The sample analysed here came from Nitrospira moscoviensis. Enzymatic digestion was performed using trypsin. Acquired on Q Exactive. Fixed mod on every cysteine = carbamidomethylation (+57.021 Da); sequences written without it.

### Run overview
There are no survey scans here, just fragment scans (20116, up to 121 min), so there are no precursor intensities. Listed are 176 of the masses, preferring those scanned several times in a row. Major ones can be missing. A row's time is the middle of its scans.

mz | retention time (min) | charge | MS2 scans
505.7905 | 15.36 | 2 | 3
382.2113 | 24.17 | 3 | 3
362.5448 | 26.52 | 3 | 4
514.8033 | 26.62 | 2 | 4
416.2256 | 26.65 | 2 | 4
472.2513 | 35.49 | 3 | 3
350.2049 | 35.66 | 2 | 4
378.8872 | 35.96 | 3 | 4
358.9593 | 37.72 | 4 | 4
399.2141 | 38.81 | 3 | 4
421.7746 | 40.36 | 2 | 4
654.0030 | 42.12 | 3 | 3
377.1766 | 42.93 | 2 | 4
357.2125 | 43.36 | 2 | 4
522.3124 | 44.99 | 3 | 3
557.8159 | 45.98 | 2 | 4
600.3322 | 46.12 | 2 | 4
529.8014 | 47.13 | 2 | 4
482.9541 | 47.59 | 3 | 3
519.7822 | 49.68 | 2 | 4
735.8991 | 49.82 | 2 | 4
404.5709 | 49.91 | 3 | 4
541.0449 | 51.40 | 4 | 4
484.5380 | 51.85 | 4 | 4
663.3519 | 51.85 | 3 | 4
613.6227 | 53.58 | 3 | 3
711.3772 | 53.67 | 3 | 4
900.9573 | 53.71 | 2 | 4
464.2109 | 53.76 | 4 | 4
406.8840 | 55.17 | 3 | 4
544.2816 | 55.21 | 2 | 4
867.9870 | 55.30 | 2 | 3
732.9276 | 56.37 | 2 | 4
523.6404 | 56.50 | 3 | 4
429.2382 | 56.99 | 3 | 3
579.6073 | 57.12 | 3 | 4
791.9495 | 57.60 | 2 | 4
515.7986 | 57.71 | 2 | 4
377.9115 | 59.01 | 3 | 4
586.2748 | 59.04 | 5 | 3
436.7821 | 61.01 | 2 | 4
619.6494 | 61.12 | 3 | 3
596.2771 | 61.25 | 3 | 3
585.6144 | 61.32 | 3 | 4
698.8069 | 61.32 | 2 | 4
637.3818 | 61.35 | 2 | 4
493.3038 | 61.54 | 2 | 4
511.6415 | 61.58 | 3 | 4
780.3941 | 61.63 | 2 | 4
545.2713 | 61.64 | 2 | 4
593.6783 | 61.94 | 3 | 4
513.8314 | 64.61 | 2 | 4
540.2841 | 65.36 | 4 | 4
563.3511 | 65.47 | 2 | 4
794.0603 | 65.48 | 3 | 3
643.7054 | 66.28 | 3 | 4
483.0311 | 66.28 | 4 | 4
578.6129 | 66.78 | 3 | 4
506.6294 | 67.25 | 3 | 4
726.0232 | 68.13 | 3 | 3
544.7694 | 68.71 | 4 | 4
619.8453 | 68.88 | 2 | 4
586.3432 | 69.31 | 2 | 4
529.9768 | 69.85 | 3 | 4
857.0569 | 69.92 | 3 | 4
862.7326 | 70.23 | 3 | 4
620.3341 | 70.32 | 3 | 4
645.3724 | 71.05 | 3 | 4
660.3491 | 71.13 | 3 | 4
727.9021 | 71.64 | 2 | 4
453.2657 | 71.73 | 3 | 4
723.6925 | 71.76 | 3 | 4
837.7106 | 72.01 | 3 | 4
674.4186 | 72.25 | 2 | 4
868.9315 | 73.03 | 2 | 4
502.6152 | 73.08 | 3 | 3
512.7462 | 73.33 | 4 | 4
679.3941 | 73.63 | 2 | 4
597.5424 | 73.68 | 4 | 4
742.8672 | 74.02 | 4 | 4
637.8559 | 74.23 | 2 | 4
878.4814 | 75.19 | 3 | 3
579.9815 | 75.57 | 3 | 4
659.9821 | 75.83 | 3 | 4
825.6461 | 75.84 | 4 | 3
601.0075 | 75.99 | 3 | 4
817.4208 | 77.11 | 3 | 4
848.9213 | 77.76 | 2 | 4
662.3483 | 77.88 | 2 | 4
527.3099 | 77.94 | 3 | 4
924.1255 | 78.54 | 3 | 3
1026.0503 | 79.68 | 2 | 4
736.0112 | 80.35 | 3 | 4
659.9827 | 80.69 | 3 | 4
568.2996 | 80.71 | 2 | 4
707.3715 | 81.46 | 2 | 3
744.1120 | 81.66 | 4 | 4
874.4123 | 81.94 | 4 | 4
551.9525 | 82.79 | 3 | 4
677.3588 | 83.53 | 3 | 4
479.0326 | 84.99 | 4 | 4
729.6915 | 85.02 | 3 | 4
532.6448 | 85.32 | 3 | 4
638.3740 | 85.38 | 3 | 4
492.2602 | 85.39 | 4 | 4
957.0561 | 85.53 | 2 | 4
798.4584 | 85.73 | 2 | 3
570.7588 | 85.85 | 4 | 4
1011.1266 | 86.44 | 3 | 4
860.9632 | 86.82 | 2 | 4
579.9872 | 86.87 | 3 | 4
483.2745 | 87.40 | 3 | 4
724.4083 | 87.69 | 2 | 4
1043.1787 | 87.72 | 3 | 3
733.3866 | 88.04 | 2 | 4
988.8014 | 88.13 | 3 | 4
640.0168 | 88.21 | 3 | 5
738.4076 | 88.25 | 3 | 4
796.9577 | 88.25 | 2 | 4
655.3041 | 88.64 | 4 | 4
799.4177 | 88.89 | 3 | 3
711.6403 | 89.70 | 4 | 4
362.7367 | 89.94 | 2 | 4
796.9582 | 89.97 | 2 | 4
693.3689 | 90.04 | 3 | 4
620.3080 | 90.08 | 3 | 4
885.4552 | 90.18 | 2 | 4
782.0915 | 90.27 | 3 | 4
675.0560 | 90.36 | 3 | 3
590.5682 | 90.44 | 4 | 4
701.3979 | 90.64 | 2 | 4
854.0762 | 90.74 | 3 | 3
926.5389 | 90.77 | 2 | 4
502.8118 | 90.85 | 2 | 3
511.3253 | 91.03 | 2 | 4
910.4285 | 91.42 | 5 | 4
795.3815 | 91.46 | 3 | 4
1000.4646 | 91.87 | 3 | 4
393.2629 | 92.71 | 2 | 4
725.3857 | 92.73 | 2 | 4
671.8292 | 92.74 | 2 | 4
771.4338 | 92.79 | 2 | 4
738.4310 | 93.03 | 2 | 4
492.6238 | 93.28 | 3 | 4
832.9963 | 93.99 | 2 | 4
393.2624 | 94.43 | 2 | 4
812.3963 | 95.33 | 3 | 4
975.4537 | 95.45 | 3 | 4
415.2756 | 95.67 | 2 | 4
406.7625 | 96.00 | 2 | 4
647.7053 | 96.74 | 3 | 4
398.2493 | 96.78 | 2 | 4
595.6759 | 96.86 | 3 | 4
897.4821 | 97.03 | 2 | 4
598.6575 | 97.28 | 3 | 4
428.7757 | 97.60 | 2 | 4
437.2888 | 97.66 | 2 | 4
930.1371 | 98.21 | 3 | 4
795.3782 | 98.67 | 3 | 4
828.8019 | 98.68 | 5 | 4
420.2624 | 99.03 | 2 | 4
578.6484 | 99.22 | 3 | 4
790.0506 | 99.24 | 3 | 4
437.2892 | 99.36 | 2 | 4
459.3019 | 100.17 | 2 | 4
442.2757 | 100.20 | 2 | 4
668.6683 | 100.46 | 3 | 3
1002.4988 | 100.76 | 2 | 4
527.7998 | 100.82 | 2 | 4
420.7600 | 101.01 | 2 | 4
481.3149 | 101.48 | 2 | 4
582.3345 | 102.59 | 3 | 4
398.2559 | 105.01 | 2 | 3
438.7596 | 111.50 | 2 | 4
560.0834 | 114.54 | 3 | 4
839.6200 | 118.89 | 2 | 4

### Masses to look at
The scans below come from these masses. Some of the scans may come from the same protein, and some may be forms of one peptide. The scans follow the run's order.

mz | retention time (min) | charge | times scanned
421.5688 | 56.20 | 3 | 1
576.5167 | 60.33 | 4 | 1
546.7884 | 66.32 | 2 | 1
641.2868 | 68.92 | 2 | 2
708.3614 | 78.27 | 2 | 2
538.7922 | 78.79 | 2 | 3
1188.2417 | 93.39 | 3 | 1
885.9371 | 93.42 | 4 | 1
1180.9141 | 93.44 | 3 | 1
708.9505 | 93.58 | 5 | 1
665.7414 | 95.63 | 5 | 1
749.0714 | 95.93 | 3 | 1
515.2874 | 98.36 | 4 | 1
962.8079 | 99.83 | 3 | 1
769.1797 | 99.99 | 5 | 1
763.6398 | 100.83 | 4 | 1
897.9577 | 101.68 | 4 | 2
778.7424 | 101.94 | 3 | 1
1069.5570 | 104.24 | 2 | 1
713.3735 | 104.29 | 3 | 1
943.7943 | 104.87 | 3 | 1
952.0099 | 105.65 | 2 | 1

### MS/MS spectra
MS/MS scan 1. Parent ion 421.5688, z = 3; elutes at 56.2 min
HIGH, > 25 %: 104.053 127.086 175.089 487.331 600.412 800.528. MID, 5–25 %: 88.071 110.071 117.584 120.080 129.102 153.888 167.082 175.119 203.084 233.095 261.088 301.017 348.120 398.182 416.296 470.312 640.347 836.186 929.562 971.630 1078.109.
First choice: AMMESLLAIKR [99%]
From: Delta-aminolevulinic acid dehydratase (hemB, A0A0K2GB49)
Interpreted peaks:
a2 175.089
immonium M 104.053
y7 800.528
y4 487.331
y5 600.412
internal-ME 261.088
y1 175.119
internal-ME-CO 233.095
y8 929.562
b2 203.084
y4-NH3 470.312
y3 416.296
internal-MES 348.120

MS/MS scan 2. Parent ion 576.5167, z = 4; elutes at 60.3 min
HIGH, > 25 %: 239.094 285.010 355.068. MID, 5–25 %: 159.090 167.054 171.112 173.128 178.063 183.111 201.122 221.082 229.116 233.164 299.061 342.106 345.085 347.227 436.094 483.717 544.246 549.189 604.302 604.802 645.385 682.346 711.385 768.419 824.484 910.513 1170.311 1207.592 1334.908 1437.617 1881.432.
First choice: IDCCMFIGVHCHQANLSLK [90%]
From: Pyruvate:ferredoxin oxidoreductase delta subunit (PorD) (porD, A0A0K2G8I3)
Interpreted peaks:
y12^2+ 682.346
a2 201.122
internal-DCC 436.094
y10^2+ 13C 604.802
y8 910.513
y10 1207.592
y10^2+ 604.302
y3 347.227
y6 645.385
b2 229.116

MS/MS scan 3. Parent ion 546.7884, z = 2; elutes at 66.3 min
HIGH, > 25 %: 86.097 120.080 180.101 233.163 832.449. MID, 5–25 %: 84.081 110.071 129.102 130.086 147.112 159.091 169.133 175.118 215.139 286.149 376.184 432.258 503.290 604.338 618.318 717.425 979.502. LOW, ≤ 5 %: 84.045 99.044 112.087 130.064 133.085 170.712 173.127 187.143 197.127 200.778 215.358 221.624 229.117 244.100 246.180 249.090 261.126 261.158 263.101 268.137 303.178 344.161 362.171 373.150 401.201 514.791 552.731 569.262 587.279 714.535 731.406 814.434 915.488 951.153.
First choice: IM(ox)TLADWVK [99%]
From: Pyruvate:ferredoxin oxidoreductase delta subunit (PorD) (porD, A0A0K2G8I3)
Interpreted peaks:
immonium L/I 86.097
y7 832.449
y1 147.112
immonium W 159.091
y1-H2O 129.102
immonium K-NH3 84.081
y5 618.318
y1-NH3 130.086
y8 979.502
y3 432.258
internal-TL 215.139
y6 731.406
y2 246.180
internal-TL-CO 187.143
b2 261.126
b2-CH4SO 197.127
b3 362.171
y8-CH4SO 915.488
internal-M(ox)T 249.090
y7-H2O 814.434
precursor-CH4SO^2+ 514.791
internal-ADW 373.150
internal-TLAD 401.201
b3-H2O 344.161
Further peaks fit a co-eluting peptide: LFDLTSIQR (2+, m/z 546.80): y1 175.118, b2 261.158, y2 303.178, b3 376.184, y4 503.290, y5 604.338, y6 717.425

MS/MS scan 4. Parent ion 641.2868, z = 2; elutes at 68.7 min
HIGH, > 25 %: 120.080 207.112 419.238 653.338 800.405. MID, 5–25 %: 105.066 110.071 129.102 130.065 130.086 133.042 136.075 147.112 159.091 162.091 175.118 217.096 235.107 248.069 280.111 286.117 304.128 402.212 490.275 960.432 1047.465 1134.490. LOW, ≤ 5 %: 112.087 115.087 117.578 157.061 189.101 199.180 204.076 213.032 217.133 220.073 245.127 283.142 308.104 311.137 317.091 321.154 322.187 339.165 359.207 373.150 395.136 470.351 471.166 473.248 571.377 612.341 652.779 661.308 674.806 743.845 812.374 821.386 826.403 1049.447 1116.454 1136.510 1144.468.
First choice: FSSCFYAPFR [99%]
From: Delta-aminolevulinic acid dehydratase (hemB, A0A0K2GB49)
Interpreted peaks:
immonium F 120.080
y5 653.338
y6 800.405
a2 207.112
y3 419.238
y4 490.275
y8 1047.465
y3-NH3 402.212
y1 175.118
b2 235.107
b2-H2O 217.096
y7 960.432
immonium C(cam) 133.042
internal-SC 248.069
b3-H2O 304.128
y9 1134.490
immonium Y 136.075
internal-CF-CO 280.111
internal-PF 245.127
internal-PF-CO 217.133
internal-CF 308.104
y4-NH3 473.248
internal-SCF 395.136
internal-CFY 471.166
internal-FY 311.137
internal-FY-CO 283.142
immonium R-NH3 112.087
internal-SC-CO 220.073
y2 322.187

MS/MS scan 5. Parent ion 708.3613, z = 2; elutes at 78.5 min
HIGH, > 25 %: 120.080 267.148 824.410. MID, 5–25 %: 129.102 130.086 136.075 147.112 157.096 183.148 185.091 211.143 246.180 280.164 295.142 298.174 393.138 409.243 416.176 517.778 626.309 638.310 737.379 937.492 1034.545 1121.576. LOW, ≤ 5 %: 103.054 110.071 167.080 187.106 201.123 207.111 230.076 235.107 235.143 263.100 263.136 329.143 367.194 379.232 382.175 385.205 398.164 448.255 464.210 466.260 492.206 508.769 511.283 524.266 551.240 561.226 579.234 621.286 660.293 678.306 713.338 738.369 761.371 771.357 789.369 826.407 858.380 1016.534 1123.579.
First choice: FFSPLSVNDYVK [99%]
From: Histidinol dehydrogenase (hisD, A0A0K2G8J1)
Interpreted peaks:
immonium F 120.080
a2 267.148
y7 824.410
b2 295.142
internal-PL-CO 183.148
y9 1034.545
y8 937.492
internal-SPL-H2O 280.164
y1 147.112
y5 638.310
internal-SP-CO 157.096
internal-PL 211.143
internal-SP 185.091
internal-SPL 298.174
immonium Y 136.075
y10 1121.576
y9^2+ 517.778
y6 737.379
y1-NH3 130.086
internal-NDY 393.138
y3 409.243
y1-H2O 129.102
y2 246.180
internal-SVND 416.176
y11-NH3^2+ 626.309
internal-FS 235.107
b3 382.175
y4 524.266
internal-VNDY 492.206
internal-VND 329.143
internal-ND 230.076
internal-SP-H2O 167.080
internal-SPLS 385.205
y9-H2O^2+ 508.769
internal-SV 187.106
internal-YV-CO 235.143
internal-YV 263.136
internal-PLSVN 511.283
y5-NH3 621.286
internal-LS 201.123
y9-H2O 1016.534
internal-FS-CO 207.111

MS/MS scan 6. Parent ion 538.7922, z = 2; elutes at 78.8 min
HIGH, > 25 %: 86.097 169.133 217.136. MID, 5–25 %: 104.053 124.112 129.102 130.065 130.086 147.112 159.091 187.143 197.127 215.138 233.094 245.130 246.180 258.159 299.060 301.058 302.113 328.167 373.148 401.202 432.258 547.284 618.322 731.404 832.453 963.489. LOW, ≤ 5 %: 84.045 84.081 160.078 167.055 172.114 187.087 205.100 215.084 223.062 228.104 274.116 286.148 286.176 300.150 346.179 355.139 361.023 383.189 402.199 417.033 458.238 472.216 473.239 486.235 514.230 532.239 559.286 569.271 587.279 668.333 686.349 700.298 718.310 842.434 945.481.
Compared with scan 3, the neutral mass is about 15.99 Da lighter. Shared peaks include that scan's y1, y2, y3, y5, y6 and y7. Shifted by that mass: that scan's b2 to 245.130, b3 to 346.179, y8 to 963.489.
First choice: IMTLADWVK [99%]
From: Pyruvate:ferredoxin oxidoreductase delta subunit (PorD) (porD, A0A0K2G8I3)
Interpreted peaks:
immonium L/I 86.097
a2 217.136
y7 832.453
b2 245.130
immonium M 104.053
y3 432.258
y5 618.322
internal-TL-CO 187.143
immonium W 159.091
y1 147.112
internal-TLAD 401.202
internal-TL 215.138
y2 246.180
y6 731.404
internal-ADW 373.148
y4 547.284
internal-DW 302.113
b3-H2O 328.167
y1-H2O 129.102
y8 963.489
internal-TL-H2O 197.127
y1-NH3 130.086
internal-MT 233.094
b3 346.179
immonium K-NH3 84.081
y8-H2O 945.481
internal-LADW 486.235
internal-ADWV 472.216
internal-DW-CO 274.116
internal-TLA 286.176
internal-MT-CO 205.100
internal-MT-H2O 215.084

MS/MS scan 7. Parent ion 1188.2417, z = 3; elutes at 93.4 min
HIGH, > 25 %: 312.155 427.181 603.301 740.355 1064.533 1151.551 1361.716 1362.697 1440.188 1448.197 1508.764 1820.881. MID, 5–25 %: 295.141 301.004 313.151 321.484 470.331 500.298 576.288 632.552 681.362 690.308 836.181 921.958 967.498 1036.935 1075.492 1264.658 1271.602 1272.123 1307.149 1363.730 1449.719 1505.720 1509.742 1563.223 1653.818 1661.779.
First choice: none found

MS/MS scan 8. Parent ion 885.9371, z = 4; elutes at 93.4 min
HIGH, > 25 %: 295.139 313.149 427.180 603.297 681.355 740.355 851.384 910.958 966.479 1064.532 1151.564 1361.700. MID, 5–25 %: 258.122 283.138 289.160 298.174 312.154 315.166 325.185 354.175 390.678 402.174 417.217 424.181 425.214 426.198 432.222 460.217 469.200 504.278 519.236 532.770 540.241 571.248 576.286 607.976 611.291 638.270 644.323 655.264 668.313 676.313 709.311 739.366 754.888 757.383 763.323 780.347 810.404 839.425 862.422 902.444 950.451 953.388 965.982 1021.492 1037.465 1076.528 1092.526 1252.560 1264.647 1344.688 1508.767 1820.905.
First choice: GALPVDDPNAAAWSQVQPSQFPLSPQVHWQNR [99%]
From: Putative nitrite oxidoreductase, membrane subunit (NITMOv2_0740, A0A0K2G877)
Interpreted peaks:
y11 1361.700
y8 1064.532
y15^2+ 910.958
y11^2+ 681.355
y5 740.355
internal-QPS 313.149
internal-PVDD 427.180
y16-NH3^2+ 966.479
y9 1151.564
internal-QPS-H2O 295.139
y4 603.297
internal-PSQF 460.217
internal-PVD 312.154
y8^2+ 532.770
y16-H2O^2+ 965.982
b12 1092.526
y9^2+ 576.286
y12^2+ 754.888
y12 1508.767
y3 417.217
y15 1820.905
y6 839.425
internal-PLS 298.174
y10 1264.647
internal-PNA 283.138
y15-NH3^2+ 902.444
internal-PNAA 354.175
internal-SQV 315.166
internal-PNAAA 425.214
internal-AW 258.122
y13-NH3^2+ 810.404
internal-PVDDPN 638.270
internal-WSQ 402.174
y2 289.160
b11 1021.492
internal-PNAAAW 611.291
b10 950.451
internal-VQP 325.185

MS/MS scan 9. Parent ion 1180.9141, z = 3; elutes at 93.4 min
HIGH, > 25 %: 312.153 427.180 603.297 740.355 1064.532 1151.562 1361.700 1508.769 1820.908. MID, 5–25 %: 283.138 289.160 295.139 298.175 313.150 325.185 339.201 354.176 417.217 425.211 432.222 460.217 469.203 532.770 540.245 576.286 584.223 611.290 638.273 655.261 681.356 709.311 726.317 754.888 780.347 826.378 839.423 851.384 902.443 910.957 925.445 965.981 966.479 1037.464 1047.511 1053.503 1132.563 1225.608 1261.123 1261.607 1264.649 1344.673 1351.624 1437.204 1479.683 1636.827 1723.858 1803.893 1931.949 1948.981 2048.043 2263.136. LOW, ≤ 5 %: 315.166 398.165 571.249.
Same neutral mass as scan 8, at another charge and at about the same time. Shared peaks include scan 8's y9^2+, y10, y11, y11^2+, y12, y12^2+, y15 and y15^2+.
First choice: GALPVDDPNAAAWSQVQPSQFPLSPQVHWQNR [99%]
From: Putative nitrite oxidoreductase, membrane subunit (NITMOv2_0740, A0A0K2G877)
Interpreted peaks:
y11 1361.700
internal-PVDD 427.180
y8 1064.532
y15 1820.908
y5 740.355
internal-PVD 312.153
y4 603.297
y9 1151.562
y12 1508.769
y11^2+ 681.356
internal-QPS 313.150
y15^2+ 910.957
y3 417.217
internal-QPS-H2O 295.139
y6 839.423
y25^2+ 1437.204
y8^2+ 532.770
y16-NH3^2+ 966.479
internal-PSQF 460.217
internal-PNA 283.138
y16 1948.981
internal-PNAAAW 611.290
internal-PNAAA 425.211
y2 289.160
internal-PNAA 354.176
y9^2+ 576.286
y12^2+ 754.888
y11-NH3 1344.673
b4 339.201
y10 1264.649
y14 1723.858
y16-NH3 1931.949
internal-VQP 325.185
y15-NH3 1803.893
internal-PVDDPN 638.273
y19 2263.136
internal-PLS 298.175
y17 2048.043
y16-H2O^2+ 965.981
y15-NH3^2+ 902.443
y13 1636.827
y8-NH3 1047.511
internal-SQV 315.166
internal-DPNA 398.165

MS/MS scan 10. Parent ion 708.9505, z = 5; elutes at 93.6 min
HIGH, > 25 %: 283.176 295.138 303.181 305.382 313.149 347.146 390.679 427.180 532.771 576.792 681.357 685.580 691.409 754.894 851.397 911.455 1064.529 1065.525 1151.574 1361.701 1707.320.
The same neutral mass as scan 8, in a different charge state and at about the same time. The peaks in common include that scan's y8, y8^2+, y9, y11, y11^2+ and y12^2+.
First choice: GALPVDDPNAAAWSQVQPSQFPLSPQVHWQNR [60%]
From: Putative nitrite oxidoreductase, membrane subunit (NITMOv2_0740, A0A0K2G877), if the peptide is right
Interpreted peaks:
y8^2+ 532.771
y11 1361.701
y11^2+ 681.357
y8 13C 1065.525
y8 1064.529
internal-QPS 313.149
internal-PVDD 427.180
y12^2+ 754.894
internal-QPS-H2O 295.138
y9 1151.574

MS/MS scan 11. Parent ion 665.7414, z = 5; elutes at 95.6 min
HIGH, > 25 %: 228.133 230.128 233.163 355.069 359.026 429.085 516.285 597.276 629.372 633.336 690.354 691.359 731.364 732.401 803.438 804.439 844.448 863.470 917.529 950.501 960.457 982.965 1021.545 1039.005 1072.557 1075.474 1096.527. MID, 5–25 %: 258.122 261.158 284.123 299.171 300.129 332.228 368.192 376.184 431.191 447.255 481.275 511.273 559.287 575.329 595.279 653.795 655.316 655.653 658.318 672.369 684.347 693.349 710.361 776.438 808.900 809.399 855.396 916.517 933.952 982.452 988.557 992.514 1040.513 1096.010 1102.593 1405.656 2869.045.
First choice: PLTTDHPEADTQVKPGEFINIAFAVWDGKK [90%]
From: Putative nitrite oxidoreductase, membrane subunit (NITMOv2_0740, A0A0K2G877)
Interpreted peaks:
y7 13C 804.439
y7 803.438
y8 950.501
y5 633.336
y9 1021.545
y6 732.401
b19^2+ 1039.005
b18^3+ 13C 655.653
y3 332.228
b12^2+ 653.795
b13 1405.656
internal-NIA 299.171
b18^3+ 655.316
internal-PGE 284.123
internal-PGEF 431.191
internal-PGEFIN 658.318
y12-H2O^2+ 672.369
y4 447.255
y9^2+ 511.273

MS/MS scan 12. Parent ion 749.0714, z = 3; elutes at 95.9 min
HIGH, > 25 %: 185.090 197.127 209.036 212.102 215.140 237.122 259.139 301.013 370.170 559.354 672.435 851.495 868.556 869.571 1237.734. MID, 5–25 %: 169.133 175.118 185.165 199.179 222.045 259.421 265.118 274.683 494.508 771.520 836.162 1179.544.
First choice: TYIDGAALMAPSGQPVIGLTLR as its M+1 isotope [90%]
From: Putative transcription regulator with HTH domain (NITMOv2_4357, A0A0K2GIE3)
Interpreted peaks:
y8 868.556
internal-PSGQ 370.170
a2 237.122
y12 1237.734
y5 559.354
y6 672.435
y1 175.118
b2 265.118
y7 771.520

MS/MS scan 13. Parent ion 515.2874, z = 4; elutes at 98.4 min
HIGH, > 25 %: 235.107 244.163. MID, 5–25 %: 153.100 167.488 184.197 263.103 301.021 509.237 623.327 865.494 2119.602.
First choice: DFLLQHGIAVVIEEHLPK [60%]
From: Putative transcription regulator with HTH domain (NITMOv2_4357, A0A0K2GIE3), if the peptide is right
Interpreted peaks:
a2 235.107
y2 244.163
internal-IEEH 509.237
b2 263.103
y7 865.494

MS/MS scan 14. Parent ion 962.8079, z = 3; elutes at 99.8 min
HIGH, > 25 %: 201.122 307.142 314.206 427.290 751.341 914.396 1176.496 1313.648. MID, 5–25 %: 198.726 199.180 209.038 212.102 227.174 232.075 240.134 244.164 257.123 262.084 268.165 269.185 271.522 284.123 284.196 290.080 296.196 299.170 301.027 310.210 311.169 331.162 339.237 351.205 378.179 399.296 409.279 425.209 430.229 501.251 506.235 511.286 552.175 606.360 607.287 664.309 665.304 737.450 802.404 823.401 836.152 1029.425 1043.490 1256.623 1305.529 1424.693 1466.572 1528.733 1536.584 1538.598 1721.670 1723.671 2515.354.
First choice: SILLIGSGPIVIGQACEFDYSGTQACK as its M+2 isotope [99%]
From: Carbamoyl phosphate synthase large chain (carB, A0A0K2GFT3)
Interpreted peaks:
b3 314.206
b2 201.122
b4 427.290
y8 914.396
y7 751.341
y2 307.142
y10 1176.496
y3 378.179
y6 664.309
internal-IL 227.174
internal-LIG 284.196
b4-H2O 409.279
y9 1029.425
internal-GPI 268.165
y4 506.235
y13 1536.584
internal-IL-CO 199.180
a4 399.296
internal-PIV 310.210
b3-H2O 296.196
y15 1721.670
y5 607.287
internal-AC 232.075
internal-GQA 257.123
internal-CE 290.080
internal-IGQ 299.170
y11 1305.529
internal-CE-CO 262.084
internal-CEFD 552.175

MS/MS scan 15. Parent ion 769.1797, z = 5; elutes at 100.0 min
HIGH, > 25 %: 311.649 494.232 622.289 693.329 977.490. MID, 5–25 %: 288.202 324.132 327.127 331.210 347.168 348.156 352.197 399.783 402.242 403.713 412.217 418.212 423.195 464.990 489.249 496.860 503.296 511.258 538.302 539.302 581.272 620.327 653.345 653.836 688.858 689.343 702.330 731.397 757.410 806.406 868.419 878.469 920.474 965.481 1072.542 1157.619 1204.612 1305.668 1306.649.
First choice: not identified

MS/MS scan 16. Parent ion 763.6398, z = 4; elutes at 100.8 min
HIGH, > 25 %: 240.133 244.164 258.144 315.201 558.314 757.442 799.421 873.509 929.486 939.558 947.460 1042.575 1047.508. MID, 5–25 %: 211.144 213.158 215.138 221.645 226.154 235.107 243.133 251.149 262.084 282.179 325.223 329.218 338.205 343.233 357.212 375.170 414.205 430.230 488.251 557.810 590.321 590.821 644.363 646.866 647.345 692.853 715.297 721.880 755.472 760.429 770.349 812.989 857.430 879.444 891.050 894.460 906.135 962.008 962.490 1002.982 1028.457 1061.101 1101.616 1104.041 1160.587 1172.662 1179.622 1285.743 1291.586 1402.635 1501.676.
First choice: IGSLVTCLLAEHGDYEIHLGDITLDAPK as its M+1 isotope [99%]
From: Saccharopine dehydrogenase (NITMOv2_4412, A0A0K2GJI1)
Interpreted peaks:
y2 244.164
b3-H2O 240.133
y9 929.486
b3 258.144
y3 315.201
y10 1042.575
y17^2+ 947.460
y19^2+ 1047.508
y7 757.442
y11^2+ 13C 590.821
y11^2+ 590.321
y2-H2O 226.154
internal-GSLV 357.212
internal-EI 243.133
internal-TCL 375.170
y21^2+ 1160.587
y6 644.363
internal-IH 251.149
y20^2+ 1104.041
y11 1179.622
y18-H2O^2+ 1002.982
internal-TCLL 488.251
internal-IT 215.138
internal-LV 213.158
y4 430.230
internal-TC 262.084
y12^2+ 646.866

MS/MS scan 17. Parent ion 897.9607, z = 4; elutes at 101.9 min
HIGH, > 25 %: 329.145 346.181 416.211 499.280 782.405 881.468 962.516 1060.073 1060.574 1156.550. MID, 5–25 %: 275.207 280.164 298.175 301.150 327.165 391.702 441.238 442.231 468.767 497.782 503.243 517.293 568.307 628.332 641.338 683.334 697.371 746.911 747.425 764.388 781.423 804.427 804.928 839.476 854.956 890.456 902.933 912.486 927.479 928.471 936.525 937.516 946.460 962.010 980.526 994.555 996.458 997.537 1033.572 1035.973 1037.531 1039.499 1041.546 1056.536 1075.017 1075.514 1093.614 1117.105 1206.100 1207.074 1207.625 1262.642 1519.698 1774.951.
First choice: AIPQTLQDVVLVYASVSGTKEEGFFEENYVKK [90%]
From: Saccharopine dehydrogenase (NITMOv2_4412, A0A0K2GJI1)
Interpreted peaks:
y20^2+ 1156.550
y18^2+ 1039.499
y19^2+ 13C 1075.514
y22^2+ 1262.642
y21^2+ 1206.100
y2 275.207
y19^2+ 1075.017
y16^2+ 946.460
y8 1056.536
y15^2+ 902.933

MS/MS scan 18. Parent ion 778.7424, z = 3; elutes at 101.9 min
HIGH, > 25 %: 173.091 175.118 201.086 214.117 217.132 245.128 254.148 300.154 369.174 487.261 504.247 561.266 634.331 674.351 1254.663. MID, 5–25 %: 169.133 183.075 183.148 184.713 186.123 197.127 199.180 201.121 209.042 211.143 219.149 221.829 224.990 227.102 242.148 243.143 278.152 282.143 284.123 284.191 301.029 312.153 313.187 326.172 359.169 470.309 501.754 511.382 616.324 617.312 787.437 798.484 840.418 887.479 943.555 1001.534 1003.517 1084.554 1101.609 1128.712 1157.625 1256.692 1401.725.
First choice: EAVFPFNKFPGVDVLLGPEMK [99%]
From: Carbamoyl phosphate synthase large chain (carB, A0A0K2GFT3)
Interpreted peaks:
b2 201.086
y5 561.266
y12 1254.663
internal-PFNKF 634.331
b3 300.154
internal-PGVD 369.174
y6 674.351
a2 173.091
y4 504.247
internal-PGV 254.148
internal-PFNK 487.261
internal-FP-CO 217.132
internal-FP 245.128
internal-GPE 284.123
internal-PFN 359.169
y2 278.152
b2-H2O 183.075
b3-H2O 282.143
internal-NK 243.143
y7 787.437
b16^2+ 887.479
y9 1001.534
y13 1401.725
internal-PE 227.102
y11 1157.625

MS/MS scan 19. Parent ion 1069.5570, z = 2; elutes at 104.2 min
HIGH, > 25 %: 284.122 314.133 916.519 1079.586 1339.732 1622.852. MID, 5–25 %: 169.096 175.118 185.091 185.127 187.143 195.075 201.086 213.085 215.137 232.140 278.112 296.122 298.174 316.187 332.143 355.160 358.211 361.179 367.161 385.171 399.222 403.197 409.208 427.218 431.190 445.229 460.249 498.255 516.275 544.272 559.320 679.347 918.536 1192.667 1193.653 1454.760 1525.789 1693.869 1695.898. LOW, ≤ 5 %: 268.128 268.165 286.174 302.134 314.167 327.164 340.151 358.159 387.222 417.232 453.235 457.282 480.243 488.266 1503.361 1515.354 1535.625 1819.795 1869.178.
First choice: ETTLAPADFIYPLFVVEGR [99%]
From: Delta-aminolevulinic acid dehydratase (hemB, A0A0K2GB49)
Interpreted peaks:
y14 1622.852
y8 916.519
b3-H2O 314.133
y9 1079.586
internal-PAD 284.122
y11 1339.732
b3 332.143
internal-PADF 431.190
y2 232.140
y10 1192.667
y15 1693.869
internal-TL 215.137
b4-H2O 427.218
internal-PADFI 544.272
y12 1454.760
internal-TL-CO 187.143
y4 460.249
b2-H2O 213.085
y3 361.179
b5-H2O 498.255
internal-PLF 358.211
internal-AP 169.096
internal-TTL-H2O 298.174
internal-LA 185.127
y13 1525.789
y1 175.118
internal-TTL 316.187
internal-APAD 355.160
b4 445.229
y5 559.320
internal-TLA-H2O 268.165
internal-PLFV 457.282
internal-TLA 286.174
internal-TTLA 387.222
a4 417.232

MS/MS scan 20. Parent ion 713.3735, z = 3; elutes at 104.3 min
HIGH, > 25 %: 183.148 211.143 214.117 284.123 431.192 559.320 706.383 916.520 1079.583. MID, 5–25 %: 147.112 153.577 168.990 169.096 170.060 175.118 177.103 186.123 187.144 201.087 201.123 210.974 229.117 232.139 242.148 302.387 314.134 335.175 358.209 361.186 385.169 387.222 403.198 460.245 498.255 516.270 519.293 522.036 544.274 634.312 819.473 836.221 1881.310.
The same neutral mass as scan 19, at another charge and at about the same time. Recurring here: scan 19's y1, y2, y3, y4, y5, y8 and y9.
First choice: ETTLAPADFIYPLFVVEGR [99%]
From: Delta-aminolevulinic acid dehydratase (hemB, A0A0K2GB49)
Interpreted peaks:
y8 916.520
y6 706.383
y9 1079.583
internal-PL-CO 183.148
internal-PAD 284.123
internal-PADF 431.192
y5 559.320
internal-PL 211.143
y1 175.118
y2 232.139
b3-H2O 314.134
y7 819.473
b5 516.270
internal-VE 229.117
b5-H2O 498.255
internal-PLF 358.209
y4 460.245
internal-PADFI 544.274
y3 361.186
internal-AP 169.096
internal-TTLA 387.222
internal-VE-CO 201.123

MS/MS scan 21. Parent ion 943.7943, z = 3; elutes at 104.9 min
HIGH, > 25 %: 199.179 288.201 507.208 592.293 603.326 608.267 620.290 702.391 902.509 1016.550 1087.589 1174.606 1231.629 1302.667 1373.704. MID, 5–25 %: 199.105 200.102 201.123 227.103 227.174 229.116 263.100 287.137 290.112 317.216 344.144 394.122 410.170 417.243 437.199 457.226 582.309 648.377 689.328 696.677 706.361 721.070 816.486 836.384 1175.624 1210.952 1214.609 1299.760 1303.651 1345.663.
First choice: LLDDYPTFFDVEAAGSANSLVWELR as its M+1 isotope [99%]
From: Protein translocase subunit SecD (secD, A0A0K2GGE0)
Interpreted peaks:
y11 1231.629
y4 603.326
y2 288.201
y8 1016.550
y12 1302.667
y5 702.391
y9 1087.589
internal-LDDY 507.208
internal-PTFFD 608.267
b5 620.290
y13 1373.704
a2 199.179
y10 1174.606
y7 902.509
a5 592.293
internal-LDD 344.144
internal-PT 199.105
b4 457.226
b2 227.174
y11-NH3 1214.609
y3 417.243
internal-DDY 394.122
internal-FD 263.100
internal-LD 229.116
internal-FFD 410.170
internal-SL 201.123
internal-AAG 200.102

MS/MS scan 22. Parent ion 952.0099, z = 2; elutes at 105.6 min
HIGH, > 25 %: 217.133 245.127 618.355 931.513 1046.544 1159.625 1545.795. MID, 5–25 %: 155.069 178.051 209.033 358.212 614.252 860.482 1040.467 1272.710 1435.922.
First choice: PFLGSELLDALEGTLTAR [90%]
From: Response regulatory domain-containing protein (NITMOv2_3912, A0A0K2GH57)
Interpreted peaks:
b2 245.127
a2 217.133
y9 931.513
y10 1046.544
y15 1545.795
y6 618.355
y11 1159.625
y8 860.482
b3 358.212
y12 1272.710

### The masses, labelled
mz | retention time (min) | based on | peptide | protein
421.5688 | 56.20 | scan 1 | AMMESLLAIKR | hemB
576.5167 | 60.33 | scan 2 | IDCCMFIGVHCHQANLSLK | porD
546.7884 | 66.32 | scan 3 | IM(ox)TLADWVK | porD
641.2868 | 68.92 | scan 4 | FSSCFYAPFR | hemB
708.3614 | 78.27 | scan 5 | FFSPLSVNDYVK | hisD
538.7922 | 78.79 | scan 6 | IMTLADWVK | porD
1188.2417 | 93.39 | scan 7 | unknown | -
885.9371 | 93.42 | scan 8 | GALPVDDPNAAAWSQVQPSQFPLSPQVHWQNR | Putative nitrite oxidoreductase, membrane subunit (A0A0K2G877)
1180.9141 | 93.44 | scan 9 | GALPVDDPNAAAWSQVQPSQFPLSPQVHWQNR | Putative nitrite oxidoreductase, membrane subunit (A0A0K2G877)
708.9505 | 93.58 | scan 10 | GALPVDDPNAAAWSQVQPSQFPLSPQVHWQNR (uncertain) | Putative nitrite oxidoreductase, membrane subunit (A0A0K2G877), if the peptide is right
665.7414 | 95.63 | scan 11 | PLTTDHPEADTQVKPGEFINIAFAVWDGKK | Putative nitrite oxidoreductase, membrane subunit (A0A0K2G877)
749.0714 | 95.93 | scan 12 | TYIDGAALMAPSGQPVIGLTLR as its M+1 isotope | Putative transcription regulator with HTH domain (A0A0K2GIE3)
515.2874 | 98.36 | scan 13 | DFLLQHGIAVVIEEHLPK (uncertain) | Putative transcription regulator with HTH domain (A0A0K2GIE3), if the peptide is right
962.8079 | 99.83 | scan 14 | SILLIGSGPIVIGQACEFDYSGTQACK as its M+2 isotope | carB
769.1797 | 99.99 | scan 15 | unknown | -
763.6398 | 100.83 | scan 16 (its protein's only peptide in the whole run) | IGSLVTCLLAEHGDYEIHLGDITLDAPK as its M+1 isotope | Saccharopine dehydrogenase (A0A0K2GJI1) (rests on one peptide)
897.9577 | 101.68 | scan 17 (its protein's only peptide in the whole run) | AIPQTLQDVVLVYASVSGTKEEGFFEENYVKK | Saccharopine dehydrogenase (A0A0K2GJI1) (rests on one peptide)
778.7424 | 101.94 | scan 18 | EAVFPFNKFPGVDVLLGPEMK | carB
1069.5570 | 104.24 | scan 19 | ETTLAPADFIYPLFVVEGR | hemB
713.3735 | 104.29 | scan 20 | ETTLAPADFIYPLFVVEGR | hemB
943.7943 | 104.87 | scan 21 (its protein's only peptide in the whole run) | LLDDYPTFFDVEAAGSANSLVWELR as its M+1 isotope | secD (rests on one peptide)
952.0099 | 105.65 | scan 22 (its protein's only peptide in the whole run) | PFLGSELLDALEGTLTAR | Response regulatory domain-containing protein (A0A0K2GH57) (rests on one peptide)

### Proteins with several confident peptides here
- Scans 1, 4, 19 and 20: 3 peptides of Delta-aminolevulinic acid dehydratase (hemB, A0A0K2GB49). These scans cover residues 23-41, 196-205 and 294-304 of its 323 residues.
- Scans 2, 3 and 6: 2 peptides of Pyruvate:ferredoxin oxidoreductase delta subunit (PorD) (porD, A0A0K2G8I3). These scans cover residues 132-150 and 184-192 of its 210 residues.
- Scans 8, 9 and 11: 2 peptides of Putative nitrite oxidoreductase, membrane subunit (NITMOv2_0740, A0A0K2G877). These scans cover residues 47-78 and 191-220 of its 279 residues. Scan 10 may belong here too.
- Scans 14 and 18: 2 peptides of Carbamoyl phosphate synthase large chain (carB, A0A0K2GFT3). These scans cover residues 9-35 and 902-922 of its 1084 residues.
- Scans 16 and 17: 2 peptides of Saccharopine dehydrogenase (NITMOv2_4412, A0A0K2GJI1). These scans cover residues 12-39 and 271-302 of its 362 residues.